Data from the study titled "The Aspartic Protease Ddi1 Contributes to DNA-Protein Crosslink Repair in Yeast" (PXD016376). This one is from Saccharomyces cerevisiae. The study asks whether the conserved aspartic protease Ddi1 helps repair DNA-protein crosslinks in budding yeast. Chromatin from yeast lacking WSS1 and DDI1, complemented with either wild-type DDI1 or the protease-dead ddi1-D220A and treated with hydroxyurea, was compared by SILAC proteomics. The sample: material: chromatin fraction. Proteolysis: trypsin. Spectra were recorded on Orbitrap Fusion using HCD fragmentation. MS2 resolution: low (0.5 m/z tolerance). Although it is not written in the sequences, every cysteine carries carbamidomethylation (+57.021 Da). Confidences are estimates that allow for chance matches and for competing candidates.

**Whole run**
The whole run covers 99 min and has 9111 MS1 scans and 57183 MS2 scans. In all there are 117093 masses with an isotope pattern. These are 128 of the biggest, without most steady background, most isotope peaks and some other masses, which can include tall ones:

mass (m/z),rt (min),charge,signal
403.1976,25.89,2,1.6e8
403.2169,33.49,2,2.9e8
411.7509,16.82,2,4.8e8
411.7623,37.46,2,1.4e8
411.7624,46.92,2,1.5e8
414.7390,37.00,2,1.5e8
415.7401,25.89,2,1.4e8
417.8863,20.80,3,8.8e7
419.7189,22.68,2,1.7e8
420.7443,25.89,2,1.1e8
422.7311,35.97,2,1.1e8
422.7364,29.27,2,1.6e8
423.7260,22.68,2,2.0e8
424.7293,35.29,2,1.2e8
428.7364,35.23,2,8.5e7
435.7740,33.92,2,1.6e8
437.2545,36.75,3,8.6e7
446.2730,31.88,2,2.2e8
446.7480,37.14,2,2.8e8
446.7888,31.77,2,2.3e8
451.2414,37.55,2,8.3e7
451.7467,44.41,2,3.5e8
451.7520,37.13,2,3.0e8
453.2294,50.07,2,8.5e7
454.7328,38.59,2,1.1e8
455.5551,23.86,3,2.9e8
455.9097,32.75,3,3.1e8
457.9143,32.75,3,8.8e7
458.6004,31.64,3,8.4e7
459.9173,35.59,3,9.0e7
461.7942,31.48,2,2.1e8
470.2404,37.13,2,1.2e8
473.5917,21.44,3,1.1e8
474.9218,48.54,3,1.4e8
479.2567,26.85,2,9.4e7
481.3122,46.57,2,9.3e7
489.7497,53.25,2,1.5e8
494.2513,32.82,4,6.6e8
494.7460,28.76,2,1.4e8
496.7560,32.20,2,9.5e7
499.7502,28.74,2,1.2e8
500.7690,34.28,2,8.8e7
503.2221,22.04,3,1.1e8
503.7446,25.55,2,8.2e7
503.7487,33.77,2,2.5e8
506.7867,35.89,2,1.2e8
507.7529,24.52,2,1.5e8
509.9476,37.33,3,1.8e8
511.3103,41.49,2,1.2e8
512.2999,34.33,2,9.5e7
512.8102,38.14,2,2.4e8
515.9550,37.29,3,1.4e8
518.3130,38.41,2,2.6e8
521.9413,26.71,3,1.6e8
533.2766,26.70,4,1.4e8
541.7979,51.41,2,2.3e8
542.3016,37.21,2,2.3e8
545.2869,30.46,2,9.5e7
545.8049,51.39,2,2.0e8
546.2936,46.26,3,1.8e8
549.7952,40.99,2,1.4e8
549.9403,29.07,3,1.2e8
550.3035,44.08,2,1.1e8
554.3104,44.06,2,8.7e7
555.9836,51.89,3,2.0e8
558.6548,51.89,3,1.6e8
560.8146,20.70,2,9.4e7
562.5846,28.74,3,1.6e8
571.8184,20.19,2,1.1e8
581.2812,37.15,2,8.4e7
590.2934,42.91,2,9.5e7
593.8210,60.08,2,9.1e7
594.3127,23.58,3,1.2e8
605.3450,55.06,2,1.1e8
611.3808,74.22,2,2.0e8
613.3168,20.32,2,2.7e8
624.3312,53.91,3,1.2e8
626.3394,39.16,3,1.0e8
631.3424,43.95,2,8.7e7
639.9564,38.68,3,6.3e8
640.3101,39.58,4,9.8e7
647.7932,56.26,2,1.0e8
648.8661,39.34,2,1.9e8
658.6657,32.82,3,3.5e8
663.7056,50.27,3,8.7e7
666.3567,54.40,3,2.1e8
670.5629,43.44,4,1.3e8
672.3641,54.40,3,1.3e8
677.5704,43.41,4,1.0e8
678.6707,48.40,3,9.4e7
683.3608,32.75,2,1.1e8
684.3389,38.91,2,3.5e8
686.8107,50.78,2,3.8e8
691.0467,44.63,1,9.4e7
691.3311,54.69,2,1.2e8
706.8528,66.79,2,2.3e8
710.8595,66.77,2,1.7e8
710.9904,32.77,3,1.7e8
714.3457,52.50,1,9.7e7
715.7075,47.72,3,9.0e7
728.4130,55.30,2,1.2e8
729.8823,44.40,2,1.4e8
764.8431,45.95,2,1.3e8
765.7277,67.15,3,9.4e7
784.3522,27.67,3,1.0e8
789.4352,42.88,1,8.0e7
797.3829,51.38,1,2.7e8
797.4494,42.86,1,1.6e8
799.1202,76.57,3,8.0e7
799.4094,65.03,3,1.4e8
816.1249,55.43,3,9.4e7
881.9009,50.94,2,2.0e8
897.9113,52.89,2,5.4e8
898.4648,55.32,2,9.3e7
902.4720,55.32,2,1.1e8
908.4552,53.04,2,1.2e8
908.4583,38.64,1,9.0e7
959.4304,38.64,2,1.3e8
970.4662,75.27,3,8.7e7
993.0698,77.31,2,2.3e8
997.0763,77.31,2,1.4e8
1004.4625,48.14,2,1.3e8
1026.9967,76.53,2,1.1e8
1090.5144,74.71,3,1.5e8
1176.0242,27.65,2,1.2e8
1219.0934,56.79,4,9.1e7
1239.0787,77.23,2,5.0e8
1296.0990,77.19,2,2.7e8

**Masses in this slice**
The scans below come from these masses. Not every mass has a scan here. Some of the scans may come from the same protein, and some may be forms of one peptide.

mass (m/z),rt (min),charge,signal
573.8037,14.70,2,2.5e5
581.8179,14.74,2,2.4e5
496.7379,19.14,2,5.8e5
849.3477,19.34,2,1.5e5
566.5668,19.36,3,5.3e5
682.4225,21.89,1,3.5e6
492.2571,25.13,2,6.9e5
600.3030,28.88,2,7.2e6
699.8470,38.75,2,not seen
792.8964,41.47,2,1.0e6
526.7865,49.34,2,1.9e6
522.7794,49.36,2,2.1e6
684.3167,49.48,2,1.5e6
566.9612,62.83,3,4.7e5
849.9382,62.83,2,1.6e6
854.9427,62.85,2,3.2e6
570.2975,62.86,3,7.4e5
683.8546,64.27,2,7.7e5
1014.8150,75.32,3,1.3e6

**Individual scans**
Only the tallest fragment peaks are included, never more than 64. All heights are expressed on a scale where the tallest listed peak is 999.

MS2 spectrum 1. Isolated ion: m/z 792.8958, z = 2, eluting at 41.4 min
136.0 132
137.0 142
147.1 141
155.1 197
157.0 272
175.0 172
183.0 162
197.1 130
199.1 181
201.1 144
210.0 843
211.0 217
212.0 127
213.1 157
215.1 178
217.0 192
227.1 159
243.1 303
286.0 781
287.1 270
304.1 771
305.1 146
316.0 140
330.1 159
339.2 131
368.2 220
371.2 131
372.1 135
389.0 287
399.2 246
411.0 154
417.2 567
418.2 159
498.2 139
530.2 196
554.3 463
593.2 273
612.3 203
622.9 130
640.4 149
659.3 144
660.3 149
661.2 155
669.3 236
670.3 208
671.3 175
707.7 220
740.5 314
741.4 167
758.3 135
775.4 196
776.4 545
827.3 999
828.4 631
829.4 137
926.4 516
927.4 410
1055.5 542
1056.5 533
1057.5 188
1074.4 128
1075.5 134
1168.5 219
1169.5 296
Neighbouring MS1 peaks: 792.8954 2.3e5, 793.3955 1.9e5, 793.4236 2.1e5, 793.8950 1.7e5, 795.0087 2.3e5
Candidate peptides:
#1 SSEILEVSADGENVK(+8), very strong, 99%
Explained peaks: 137.0 y1-18, 147.1 a2, 155.1 y1, 157.0 b2-18, 175.0 b2, 286.0 b3-18, 304.1 b3, 368.2 y3, 399.2 b4-18, 417.2 b4, 418.2 b4 M+1, 530.2 b5, 554.3 y5, 659.3 b6, 669.3 y6, 740.5 y7, 741.4 y7 M+1, 758.3 b7, 827.3 y8, 828.4 y8 M+1, 926.4 y9, 1055.5 y10, 1168.5 y11

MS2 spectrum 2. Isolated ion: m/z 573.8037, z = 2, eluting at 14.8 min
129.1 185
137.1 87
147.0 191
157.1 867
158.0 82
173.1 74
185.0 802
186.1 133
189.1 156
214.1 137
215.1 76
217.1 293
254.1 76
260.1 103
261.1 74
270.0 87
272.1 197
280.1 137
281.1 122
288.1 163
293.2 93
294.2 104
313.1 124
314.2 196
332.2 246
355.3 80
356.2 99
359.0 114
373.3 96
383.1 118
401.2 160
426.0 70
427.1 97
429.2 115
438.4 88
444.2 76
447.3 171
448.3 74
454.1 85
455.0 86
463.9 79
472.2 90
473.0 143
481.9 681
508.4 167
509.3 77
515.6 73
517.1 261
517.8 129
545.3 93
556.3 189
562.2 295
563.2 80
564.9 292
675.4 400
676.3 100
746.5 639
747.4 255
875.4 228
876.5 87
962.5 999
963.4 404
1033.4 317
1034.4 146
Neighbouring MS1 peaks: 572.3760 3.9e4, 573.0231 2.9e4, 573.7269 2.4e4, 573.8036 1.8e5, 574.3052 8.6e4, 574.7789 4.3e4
Candidate peptides:
#1 LASEAIDDGKK, very strong, 99%
Explained peaks: 129.1 y1-18, 147.0 y1, 157.1 a2, 185.0 b2, 254.1 b3-18, 272.1 b3, 314.2 y3-18, 332.2 y3, 383.1 b4-18, 401.2 b4, 429.2 y4-18 or y8-18(2+), 438.4 y8(2+), 444.2 a5, 447.3 y4, 472.2 b5, 481.9 y9(2+), 562.2 y5, 563.2 y5 M+1, 564.9 precursor-18(2+), 675.4 y6, 676.3 y6 M+1, 746.5 y7, 747.4 y7 M+1, 875.4 y8, 876.5 y8 M+1, 962.5 y9, 963.4 y9 M+1, 1033.4 y10, 1034.4 y10 M+1

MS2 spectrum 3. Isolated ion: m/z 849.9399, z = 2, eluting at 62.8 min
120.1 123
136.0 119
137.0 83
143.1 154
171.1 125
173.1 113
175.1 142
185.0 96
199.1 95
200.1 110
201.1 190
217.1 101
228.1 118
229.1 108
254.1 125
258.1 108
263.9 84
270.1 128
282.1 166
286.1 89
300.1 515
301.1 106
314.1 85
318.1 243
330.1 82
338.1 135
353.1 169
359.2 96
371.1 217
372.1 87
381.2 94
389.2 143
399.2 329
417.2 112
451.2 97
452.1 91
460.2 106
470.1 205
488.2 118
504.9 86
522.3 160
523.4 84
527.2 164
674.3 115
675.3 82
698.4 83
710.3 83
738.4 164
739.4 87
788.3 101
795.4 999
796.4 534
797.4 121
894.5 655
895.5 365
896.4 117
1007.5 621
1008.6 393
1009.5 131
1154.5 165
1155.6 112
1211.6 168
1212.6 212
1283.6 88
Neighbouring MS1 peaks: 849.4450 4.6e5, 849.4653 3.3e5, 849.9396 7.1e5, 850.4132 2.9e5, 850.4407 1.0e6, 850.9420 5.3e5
Candidate peptides:
#1 ESTVAGFLVGSEALYR, very strong, 99%
Explained peaks: 120.1 F immonium, 136.0 Y immonium, 175.1 y1, 199.1 b2-18, 217.1 b2, 300.1 b3-18, 318.1 b3, 338.1 y2, 389.2 a4, 399.2 b4-18, 417.2 b4, 451.2 y3, 460.2 a5, 470.1 b5-18, 488.2 b5, 522.3 y4, 527.2 b6-18, 674.3 b7-18, 738.4 y6, 739.4 y6 M+1, 795.4 y7, 796.4 y7 M+1, 894.5 y8, 895.5 y8 M+1, 1007.5 y9, 1008.6 y9 M+1, 1154.5 y10, 1155.6 y10 M+1, 1211.6 y11

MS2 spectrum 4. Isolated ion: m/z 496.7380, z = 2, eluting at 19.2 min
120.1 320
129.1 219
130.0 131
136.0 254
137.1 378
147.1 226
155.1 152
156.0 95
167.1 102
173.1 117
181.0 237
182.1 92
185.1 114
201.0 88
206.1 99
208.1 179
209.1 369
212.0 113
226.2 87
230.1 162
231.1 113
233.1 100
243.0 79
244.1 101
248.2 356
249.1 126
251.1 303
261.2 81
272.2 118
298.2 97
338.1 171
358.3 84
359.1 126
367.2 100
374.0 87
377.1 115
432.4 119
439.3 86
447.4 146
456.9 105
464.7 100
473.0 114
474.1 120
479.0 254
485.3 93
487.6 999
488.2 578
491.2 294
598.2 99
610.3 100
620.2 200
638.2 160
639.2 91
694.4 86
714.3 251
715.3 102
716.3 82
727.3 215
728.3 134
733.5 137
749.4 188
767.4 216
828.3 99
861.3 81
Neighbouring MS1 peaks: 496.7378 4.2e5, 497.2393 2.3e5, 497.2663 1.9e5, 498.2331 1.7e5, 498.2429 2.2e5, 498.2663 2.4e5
Candidate peptides:
#1 QPEFNETK, very strong, 99%
Explained peaks: 120.1 F immonium, 129.1 y1-18, 147.1 y1, 208.1 b2-18, 209.1 b2-17, 226.2 b2, 230.1 y2-18, 248.2 y2, 338.1 b3-17, 377.1 y3, 487.6 precursor-18(2+), 491.2 y4, 638.2 y5, 727.3 b6-18, 767.4 y6, 828.3 b7-18

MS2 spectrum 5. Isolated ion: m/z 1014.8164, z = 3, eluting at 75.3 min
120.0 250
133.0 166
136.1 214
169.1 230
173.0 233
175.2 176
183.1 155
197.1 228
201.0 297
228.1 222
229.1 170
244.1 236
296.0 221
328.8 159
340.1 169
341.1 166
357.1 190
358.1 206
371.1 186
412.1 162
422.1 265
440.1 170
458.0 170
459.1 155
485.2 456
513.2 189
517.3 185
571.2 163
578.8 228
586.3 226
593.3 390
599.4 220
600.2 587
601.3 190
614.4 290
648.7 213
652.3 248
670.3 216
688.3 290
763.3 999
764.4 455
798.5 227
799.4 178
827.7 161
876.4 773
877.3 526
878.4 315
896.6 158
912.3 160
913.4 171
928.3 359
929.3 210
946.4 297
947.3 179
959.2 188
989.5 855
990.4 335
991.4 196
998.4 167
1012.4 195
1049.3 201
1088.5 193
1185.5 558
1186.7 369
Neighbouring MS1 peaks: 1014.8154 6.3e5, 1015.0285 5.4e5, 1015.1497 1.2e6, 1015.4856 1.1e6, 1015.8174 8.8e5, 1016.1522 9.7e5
Candidate peptides:
#1 EALGSMGNDAPLACLNENPVLLYDYFR, strong, 90%
Explained peaks: 120.0 F immonium, 136.1 Y immonium, 173.0 a2, 175.2 y1, 183.1 b2-18, 201.0 b2, 371.1 b4, 440.1 b5-18, 485.2 y3, 571.2 b6-18, 593.3 y9(2+), 600.2 y4, 601.3 y4 M+1, 614.4 b13(2+), 763.3 y5, 764.4 y5 M+1, 876.4 y6, 877.3 y6 M+1, 928.3 b10-18, 946.4 b10, 947.3 b10 M+1, 989.5 y7, 990.4 y7 M+1, 1088.5 y8, 1185.5 y9, 1186.7 y9 M+1

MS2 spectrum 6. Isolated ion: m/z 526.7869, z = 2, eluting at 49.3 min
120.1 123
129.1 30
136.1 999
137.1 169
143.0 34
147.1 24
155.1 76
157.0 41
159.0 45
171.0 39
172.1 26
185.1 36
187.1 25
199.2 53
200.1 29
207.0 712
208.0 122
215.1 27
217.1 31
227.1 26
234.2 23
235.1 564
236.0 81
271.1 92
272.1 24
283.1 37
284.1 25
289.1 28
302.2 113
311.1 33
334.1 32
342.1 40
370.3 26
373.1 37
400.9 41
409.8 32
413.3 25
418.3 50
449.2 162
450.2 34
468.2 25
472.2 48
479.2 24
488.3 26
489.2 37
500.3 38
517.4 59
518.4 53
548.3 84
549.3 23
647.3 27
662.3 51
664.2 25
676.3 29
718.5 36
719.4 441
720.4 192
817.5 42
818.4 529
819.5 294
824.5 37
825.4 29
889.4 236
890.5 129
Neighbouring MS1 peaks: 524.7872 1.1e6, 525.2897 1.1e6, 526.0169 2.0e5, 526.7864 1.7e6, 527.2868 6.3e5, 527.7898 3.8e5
Candidate peptides:
#1 YAVGNVFFK(+8), very strong, 99%
Explained peaks: 120.1 F immonium, 155.1 y1, 207.0 a2, 217.1 b2-18, 235.1 b2, 302.2 y2, 334.1 b3, 373.1 b4-18, 449.2 y3, 450.2 y3 M+1, 548.3 y4, 549.3 y4 M+1, 662.3 y5, 719.4 y6, 720.4 y6 M+1, 818.4 y7, 819.5 y7 M+1, 889.4 y8, 890.5 y8 M+1

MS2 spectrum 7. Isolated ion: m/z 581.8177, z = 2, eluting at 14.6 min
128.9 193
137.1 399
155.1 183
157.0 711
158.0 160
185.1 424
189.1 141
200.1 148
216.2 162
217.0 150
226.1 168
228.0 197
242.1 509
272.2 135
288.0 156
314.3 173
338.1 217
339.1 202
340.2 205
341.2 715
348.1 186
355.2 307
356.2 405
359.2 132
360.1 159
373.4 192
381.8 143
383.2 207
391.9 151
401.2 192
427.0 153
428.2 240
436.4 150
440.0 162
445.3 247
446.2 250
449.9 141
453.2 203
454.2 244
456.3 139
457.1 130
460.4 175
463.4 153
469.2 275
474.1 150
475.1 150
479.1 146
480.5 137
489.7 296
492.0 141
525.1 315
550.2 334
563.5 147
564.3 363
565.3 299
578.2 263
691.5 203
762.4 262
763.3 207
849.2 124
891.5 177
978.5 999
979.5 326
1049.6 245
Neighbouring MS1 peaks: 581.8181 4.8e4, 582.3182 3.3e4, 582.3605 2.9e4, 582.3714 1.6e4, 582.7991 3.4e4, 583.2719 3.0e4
Against scan 2, the neutral mass is about 16.03 Da heavier. Recurring here: that scan's b2, b3 and b4. Moved by the same mass: scan 2's y3 to 348.1, y5 to 578.2, y6 to 691.5, y7 to 762.4, y8 to 891.5.
Candidate peptides:
#1 LASEAIDDGK(+8)K(+8), very strong, 99%
Explained peaks: 137.1 y1-18, 155.1 y1, 157.0 a2, 185.1 b2, 272.2 b3, 348.1 y3, 381.8 y7(2+), 383.2 b4-18, 401.2 b4, 446.2 y4-17 or y8(2+), 454.2 b5-18, 489.7 y9(2+), 525.1 y10(2+), 578.2 y5, 691.5 y6, 762.4 y7, 891.5 y8, 978.5 y9, 979.5 y9 M+1, 1049.6 y10

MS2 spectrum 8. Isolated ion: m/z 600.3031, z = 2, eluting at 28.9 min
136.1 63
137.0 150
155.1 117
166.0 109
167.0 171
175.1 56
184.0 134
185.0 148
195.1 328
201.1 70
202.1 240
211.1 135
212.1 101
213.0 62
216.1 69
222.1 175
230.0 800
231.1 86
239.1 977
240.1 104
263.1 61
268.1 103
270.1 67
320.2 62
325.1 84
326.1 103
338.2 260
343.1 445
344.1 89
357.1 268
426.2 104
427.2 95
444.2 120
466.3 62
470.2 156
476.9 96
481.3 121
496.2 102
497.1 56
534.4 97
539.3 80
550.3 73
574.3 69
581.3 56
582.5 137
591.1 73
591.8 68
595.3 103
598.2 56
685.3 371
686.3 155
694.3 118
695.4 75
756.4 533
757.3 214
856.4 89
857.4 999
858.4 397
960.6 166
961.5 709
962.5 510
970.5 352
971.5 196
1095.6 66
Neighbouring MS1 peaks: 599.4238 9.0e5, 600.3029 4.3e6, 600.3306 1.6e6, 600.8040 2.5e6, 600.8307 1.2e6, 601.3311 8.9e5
Candidate peptides:
#1 NDLTASQLSDK(+8), very strong, 99%
Explained peaks: 137.0 y1-18, 155.1 y1, 202.1 a2, 230.0 b2, 270.1 y2, 325.1 b3-18, 326.1 b3-17, 343.1 b3, 357.1 y3, 426.2 b4-18, 444.2 b4, 470.2 y4, 534.4 y10-18(2+), 574.3 a6, 581.3 y5-17, 598.2 y5, 685.3 y6, 686.3 y6 M+1, 756.4 y7, 757.3 y7 M+1, 857.4 y8, 858.4 y8 M+1, 970.5 y9, 971.5 y9 M+1

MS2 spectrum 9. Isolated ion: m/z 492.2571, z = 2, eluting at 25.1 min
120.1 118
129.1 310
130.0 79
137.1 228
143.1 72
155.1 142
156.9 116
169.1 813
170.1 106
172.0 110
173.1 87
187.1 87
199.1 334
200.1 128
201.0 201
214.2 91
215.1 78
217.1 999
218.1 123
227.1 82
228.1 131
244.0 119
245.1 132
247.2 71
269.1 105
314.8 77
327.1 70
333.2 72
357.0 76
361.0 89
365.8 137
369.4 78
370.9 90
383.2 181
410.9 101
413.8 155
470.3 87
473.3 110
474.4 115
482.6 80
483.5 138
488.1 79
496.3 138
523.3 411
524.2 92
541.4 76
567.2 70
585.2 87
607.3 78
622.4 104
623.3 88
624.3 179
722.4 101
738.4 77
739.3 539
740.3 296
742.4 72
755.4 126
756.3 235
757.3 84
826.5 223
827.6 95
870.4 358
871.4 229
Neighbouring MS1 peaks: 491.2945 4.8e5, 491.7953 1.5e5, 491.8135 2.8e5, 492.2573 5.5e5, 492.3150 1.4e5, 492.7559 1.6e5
Candidate peptides:
#1 IMDQLNNK(+8), very strong, 99%
Explained peaks: 137.1 y1-18, 155.1 y1, 217.1 a2, 227.1 b2-18, 245.1 b2, 269.1 y2, 383.2 y3, 483.5 precursor-18(2+), 488.1 b4, 496.3 y4, 607.3 y5-17, 624.3 y5, 739.3 y6, 740.3 y6 M+1, 870.4 y7, 871.4 y7 M+1

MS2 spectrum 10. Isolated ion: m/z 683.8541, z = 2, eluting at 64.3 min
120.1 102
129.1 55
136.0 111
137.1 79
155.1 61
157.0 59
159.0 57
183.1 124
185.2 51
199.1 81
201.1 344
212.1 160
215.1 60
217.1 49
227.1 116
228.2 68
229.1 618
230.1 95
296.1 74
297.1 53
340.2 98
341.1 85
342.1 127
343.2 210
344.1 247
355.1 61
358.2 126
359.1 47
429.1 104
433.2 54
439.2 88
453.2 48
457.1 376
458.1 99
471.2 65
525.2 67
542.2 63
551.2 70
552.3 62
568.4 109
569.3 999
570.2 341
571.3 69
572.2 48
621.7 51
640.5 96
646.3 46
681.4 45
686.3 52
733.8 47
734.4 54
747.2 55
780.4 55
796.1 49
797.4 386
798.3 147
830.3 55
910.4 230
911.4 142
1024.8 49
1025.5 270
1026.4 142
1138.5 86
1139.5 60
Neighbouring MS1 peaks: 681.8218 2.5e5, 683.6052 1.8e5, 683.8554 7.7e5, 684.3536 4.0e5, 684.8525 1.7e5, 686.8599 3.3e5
Candidate peptides:
#1 LDLDLDIPEMGK(+8), very strong, 99%
Explained peaks: 155.1 y1, 201.1 a2, 212.1 y2, 229.1 b2, 342.1 b3, 343.2 y3, 429.1 a4, 439.2 b4-18, 457.1 b4, 458.1 b4 M+1, 542.2 a5, 551.2 y5-18, 569.3 y5, 797.4 y7, 910.4 y8, 911.4 y8 M+1, 1025.5 y9, 1026.4 y9 M+1, 1138.5 y10, 1139.5 y10 M+1

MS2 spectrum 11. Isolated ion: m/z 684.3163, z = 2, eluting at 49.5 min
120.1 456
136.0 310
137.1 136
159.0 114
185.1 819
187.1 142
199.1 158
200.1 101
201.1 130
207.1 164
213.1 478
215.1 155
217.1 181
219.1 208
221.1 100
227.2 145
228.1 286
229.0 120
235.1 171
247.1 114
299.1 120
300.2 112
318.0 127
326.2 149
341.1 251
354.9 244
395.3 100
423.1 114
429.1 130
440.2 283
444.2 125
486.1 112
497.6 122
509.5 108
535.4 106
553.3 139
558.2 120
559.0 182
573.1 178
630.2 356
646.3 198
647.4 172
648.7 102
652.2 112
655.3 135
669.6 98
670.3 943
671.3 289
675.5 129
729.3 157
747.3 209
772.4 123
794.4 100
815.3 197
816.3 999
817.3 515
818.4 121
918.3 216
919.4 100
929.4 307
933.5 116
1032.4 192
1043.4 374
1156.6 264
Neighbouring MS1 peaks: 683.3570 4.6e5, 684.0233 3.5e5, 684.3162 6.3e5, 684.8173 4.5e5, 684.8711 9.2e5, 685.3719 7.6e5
Candidate peptides:
#1 FSTNTFPSWDR(+10), very strong, 99%
Explained peaks: 159.0 W immonium, 185.1 y1, 207.1 a2, 217.1 b2-18, 235.1 b2, 318.0 b3-18, 486.1 y3, 573.1 y4, 670.3 y5, 671.3 y5 M+1, 675.5 precursor-18(2+), 817.3 y6, 818.4 y6 M+1, 918.3 y7, 919.4 y7 M+1, 1032.4 y8

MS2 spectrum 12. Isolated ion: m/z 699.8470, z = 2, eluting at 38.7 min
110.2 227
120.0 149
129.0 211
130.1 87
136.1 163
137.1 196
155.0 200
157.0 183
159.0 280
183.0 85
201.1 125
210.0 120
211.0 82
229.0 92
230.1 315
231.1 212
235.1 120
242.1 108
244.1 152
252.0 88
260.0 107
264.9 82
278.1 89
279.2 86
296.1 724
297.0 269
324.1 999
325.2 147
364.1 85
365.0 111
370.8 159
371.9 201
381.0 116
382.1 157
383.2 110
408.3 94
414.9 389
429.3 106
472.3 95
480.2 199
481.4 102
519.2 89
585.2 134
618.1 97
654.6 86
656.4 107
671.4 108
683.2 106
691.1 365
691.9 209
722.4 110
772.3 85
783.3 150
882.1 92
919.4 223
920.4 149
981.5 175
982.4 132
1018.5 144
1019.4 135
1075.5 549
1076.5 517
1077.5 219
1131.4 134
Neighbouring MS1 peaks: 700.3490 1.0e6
Candidate peptides:
#1 HWGVFTSSDNLK(+8), very strong, 99%
Explained peaks: 120.0 F immonium, 137.1 y1-18, 155.0 y1, 159.0 W immonium, 296.1 a2, 324.1 b2, 381.0 b3, 382.1 y3, 480.2 b4, 671.4 y6, 691.1 precursor-18(2+), 772.3 y7, 919.4 y8, 920.4 y8 M+1, 1018.5 y9, 1075.5 y10, 1131.4 b10

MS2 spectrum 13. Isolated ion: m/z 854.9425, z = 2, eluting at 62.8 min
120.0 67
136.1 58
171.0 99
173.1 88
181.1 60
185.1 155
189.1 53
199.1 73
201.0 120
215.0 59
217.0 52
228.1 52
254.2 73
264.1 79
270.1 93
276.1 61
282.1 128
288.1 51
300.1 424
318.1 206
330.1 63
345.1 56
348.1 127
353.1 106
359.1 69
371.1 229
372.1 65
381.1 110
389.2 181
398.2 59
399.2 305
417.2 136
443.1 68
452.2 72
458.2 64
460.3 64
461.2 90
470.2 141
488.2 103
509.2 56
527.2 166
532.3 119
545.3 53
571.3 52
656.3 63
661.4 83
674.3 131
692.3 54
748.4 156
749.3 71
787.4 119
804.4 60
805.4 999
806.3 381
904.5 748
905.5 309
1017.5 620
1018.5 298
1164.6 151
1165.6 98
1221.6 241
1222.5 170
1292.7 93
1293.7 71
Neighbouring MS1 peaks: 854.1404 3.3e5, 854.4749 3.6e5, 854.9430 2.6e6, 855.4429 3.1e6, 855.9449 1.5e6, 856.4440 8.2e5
Relative to scan 3, this peptide measures about 10.01 Da heavier. Shared peaks include that scan's b2, b3, b4 and b5. Shifted by that mass: that scan's y1 to 185.1, y2 to 348.1, y3 to 461.2, y4 to 532.3, y6 to 748.4.
Candidate peptides:
#1 ESTVAGFLVGSEALYR(+10), very strong, 99%
Explained peaks: 120.0 F immonium, 136.1 Y immonium, 185.1 y1, 189.1 a2, 199.1 b2-18, 217.0 b2, 300.1 b3-18, 318.1 b3, 348.1 y2, 389.2 a4, 399.2 b4-18, 417.2 b4, 460.3 a5, 461.2 y3, 470.2 b5-18, 488.2 b5, 509.2 y9(2+), 527.2 b6-18, 532.3 y4, 545.3 b6, 661.4 y5, 674.3 b7-18, 692.3 b7, 748.4 y6, 749.3 y6 M+1, 787.4 b8-18 or y7-18, 805.4 y7 or b8, 904.5 y8, 905.5 y8 M+1, 1017.5 y9, 1018.5 y9 M+1, 1164.6 y10, 1165.6 y10 M+1, 1221.6 y11, 1222.5 y11 M+1, 1292.7 y12, 1293.7 y12 M+1

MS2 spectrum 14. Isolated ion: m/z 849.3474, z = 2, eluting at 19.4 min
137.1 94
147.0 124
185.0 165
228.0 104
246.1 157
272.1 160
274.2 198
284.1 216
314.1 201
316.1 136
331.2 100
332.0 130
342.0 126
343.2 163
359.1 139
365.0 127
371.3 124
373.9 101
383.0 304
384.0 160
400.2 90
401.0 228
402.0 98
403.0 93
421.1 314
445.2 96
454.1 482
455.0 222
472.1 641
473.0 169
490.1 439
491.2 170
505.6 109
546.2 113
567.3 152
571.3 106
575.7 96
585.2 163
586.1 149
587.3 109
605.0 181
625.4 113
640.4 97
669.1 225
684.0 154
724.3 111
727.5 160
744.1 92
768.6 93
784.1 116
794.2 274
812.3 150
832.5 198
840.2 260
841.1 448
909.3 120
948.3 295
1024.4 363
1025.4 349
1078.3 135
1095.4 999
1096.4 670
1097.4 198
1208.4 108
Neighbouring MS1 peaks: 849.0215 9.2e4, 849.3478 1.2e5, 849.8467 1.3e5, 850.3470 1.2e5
Candidate peptides:
#1 EDSSAIADDDEEHK(+8)E, very strong, 99%
Explained peaks: 284.1 y2, 314.1 b3-18, 332.0 b3, 401.0 b4-18, 421.1 y3, 472.1 b5-18, 473.0 b5-18 M+1, 490.1 b5, 491.2 b5 M+1, 585.2 b6-18, 605.0 y10(2+), 640.4 y11(2+), 684.0 y12(2+), 727.5 y13(2+), 794.2 y6, 840.2 precursor-18(2+), 841.1 precursor-17(2+), 909.3 y7, 1024.4 y8, 1095.4 y9, 1096.4 y9 M+1, 1208.4 y10

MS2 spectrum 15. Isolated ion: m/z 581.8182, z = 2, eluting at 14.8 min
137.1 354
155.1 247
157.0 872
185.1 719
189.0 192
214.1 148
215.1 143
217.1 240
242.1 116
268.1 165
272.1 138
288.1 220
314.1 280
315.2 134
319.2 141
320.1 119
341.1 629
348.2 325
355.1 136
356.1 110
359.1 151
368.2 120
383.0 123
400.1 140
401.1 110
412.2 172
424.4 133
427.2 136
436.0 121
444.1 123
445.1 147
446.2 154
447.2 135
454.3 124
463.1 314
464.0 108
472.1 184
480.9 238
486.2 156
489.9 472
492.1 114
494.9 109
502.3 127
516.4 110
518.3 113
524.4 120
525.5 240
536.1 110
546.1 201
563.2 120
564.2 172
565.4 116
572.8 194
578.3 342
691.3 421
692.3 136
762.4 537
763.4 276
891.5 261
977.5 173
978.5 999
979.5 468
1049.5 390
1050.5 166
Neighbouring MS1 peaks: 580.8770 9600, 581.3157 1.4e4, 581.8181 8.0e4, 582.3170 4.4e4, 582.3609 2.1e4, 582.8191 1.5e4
Same precursor as scan 7 and at about the same time. Recurring here: that scan's y5, y6, y7, y8, y9, y9(2+), y10 and y10(2+).
Candidate peptides:
#1 LASEAIDDGK(+8)K(+8), very strong, 99%
Explained peaks: 137.1 y1-18, 155.1 y1, 157.0 a2, 185.1 b2, 272.1 b3, 348.2 y3, 446.2 y4-17 or y8(2+), 454.3 b5-18, 463.1 y4, 464.0 y4 M+1, 472.1 b5, 489.9 y9(2+), 525.5 y10(2+), 572.8 precursor-18(2+), 578.3 y5, 691.3 y6, 692.3 y6 M+1, 762.4 y7, 763.4 y7 M+1, 891.5 y8, 978.5 y9, 979.5 y9 M+1, 1049.5 y10, 1050.5 y10 M+1

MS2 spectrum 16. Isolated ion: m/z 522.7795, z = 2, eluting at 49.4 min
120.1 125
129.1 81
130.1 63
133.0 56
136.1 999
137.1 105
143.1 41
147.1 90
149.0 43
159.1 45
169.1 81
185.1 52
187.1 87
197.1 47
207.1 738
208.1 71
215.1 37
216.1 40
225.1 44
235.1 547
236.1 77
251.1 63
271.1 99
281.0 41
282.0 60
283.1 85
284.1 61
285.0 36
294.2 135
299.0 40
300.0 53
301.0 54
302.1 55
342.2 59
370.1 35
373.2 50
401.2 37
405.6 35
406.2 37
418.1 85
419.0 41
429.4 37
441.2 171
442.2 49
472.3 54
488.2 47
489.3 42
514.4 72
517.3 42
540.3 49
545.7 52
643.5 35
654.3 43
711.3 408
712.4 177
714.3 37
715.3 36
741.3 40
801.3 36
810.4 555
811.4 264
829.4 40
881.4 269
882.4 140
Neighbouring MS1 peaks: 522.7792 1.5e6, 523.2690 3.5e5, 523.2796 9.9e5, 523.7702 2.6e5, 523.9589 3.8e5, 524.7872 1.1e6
Against scan 6, the neutral mass is about 8.01 Da lighter. Shared peaks include that scan's b2. Shifted by that mass: that scan's y1 to 147.1, y2 to 294.2, y3 to 441.2, y4 to 540.3, y5 to 654.3.
Candidate peptides:
#1 YAVGNVFFK, very strong, 99%
Explained peaks: 120.1 F immonium, 129.1 y1-18, 147.1 y1, 207.1 a2, 235.1 b2, 271.1 y4(2+), 294.2 y2, 373.2 b4-18, 441.2 y3, 442.2 y3 M+1, 488.2 b5-17, 540.3 y4, 654.3 y5, 711.3 y6, 712.4 y6 M+1, 810.4 y7, 811.4 y7 M+1, 881.4 y8, 882.4 y8 M+1

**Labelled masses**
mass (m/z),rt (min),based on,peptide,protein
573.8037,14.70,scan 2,LASEAIDDGKK,GLT1
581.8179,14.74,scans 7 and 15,LASEAIDDGK(+8)K(+8),GLT1
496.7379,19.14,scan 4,QPEFNETK,GLT1
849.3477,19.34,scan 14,EDSSAIADDDEEHK(+8)E,LHP1
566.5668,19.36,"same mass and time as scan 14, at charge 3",EDSSAIADDDEEHK(+8)E,LHP1
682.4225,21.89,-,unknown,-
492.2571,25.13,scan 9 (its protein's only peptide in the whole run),IMDQLNNK(+8),GCV1 (rests on one peptide)
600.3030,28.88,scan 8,NDLTASQLSDK(+8),BGL2
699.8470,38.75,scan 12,HWGVFTSSDNLK(+8),BGL2
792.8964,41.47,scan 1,SSEILEVSADGENVK(+8),LHP1
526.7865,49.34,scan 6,YAVGNVFFK(+8),GLT1
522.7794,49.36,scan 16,YAVGNVFFK,GLT1
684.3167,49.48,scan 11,FSTNTFPSWDR(+10),GLT1
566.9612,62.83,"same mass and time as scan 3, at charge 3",ESTVAGFLVGSEALYR,BGL2
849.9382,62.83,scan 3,ESTVAGFLVGSEALYR,BGL2
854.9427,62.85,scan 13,ESTVAGFLVGSEALYR(+10),BGL2
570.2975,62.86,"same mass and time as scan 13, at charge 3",ESTVAGFLVGSEALYR(+10),BGL2
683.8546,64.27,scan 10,LDLDLDIPEMGK(+8),GLT1
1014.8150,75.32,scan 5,EALGSMGNDAPLACLNENPVLLYDYFR,GLT1

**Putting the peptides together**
- Scans 1 and 14: 2 peptides of La protein homolog (LHP1, P33399). These scans cover residues 89-103 and 261-275 of its 275 residues.
- Scans 2, 4, 5, 6, 7, 10, 11, 15 and 16: 6 peptides of Glutamate synthase [NADH] (GLT1, Q12680). These scans cover residues 113-133, 198-205, 271-281, 539-565 and 661-671 of its 2145 residues.
- Scans 3, 8, 12 and 13: 3 peptides of Glucan 1,3-beta-glucosidase (BGL2, P15703). These scans cover residues 113-139 and 294-305 of its 313 residues.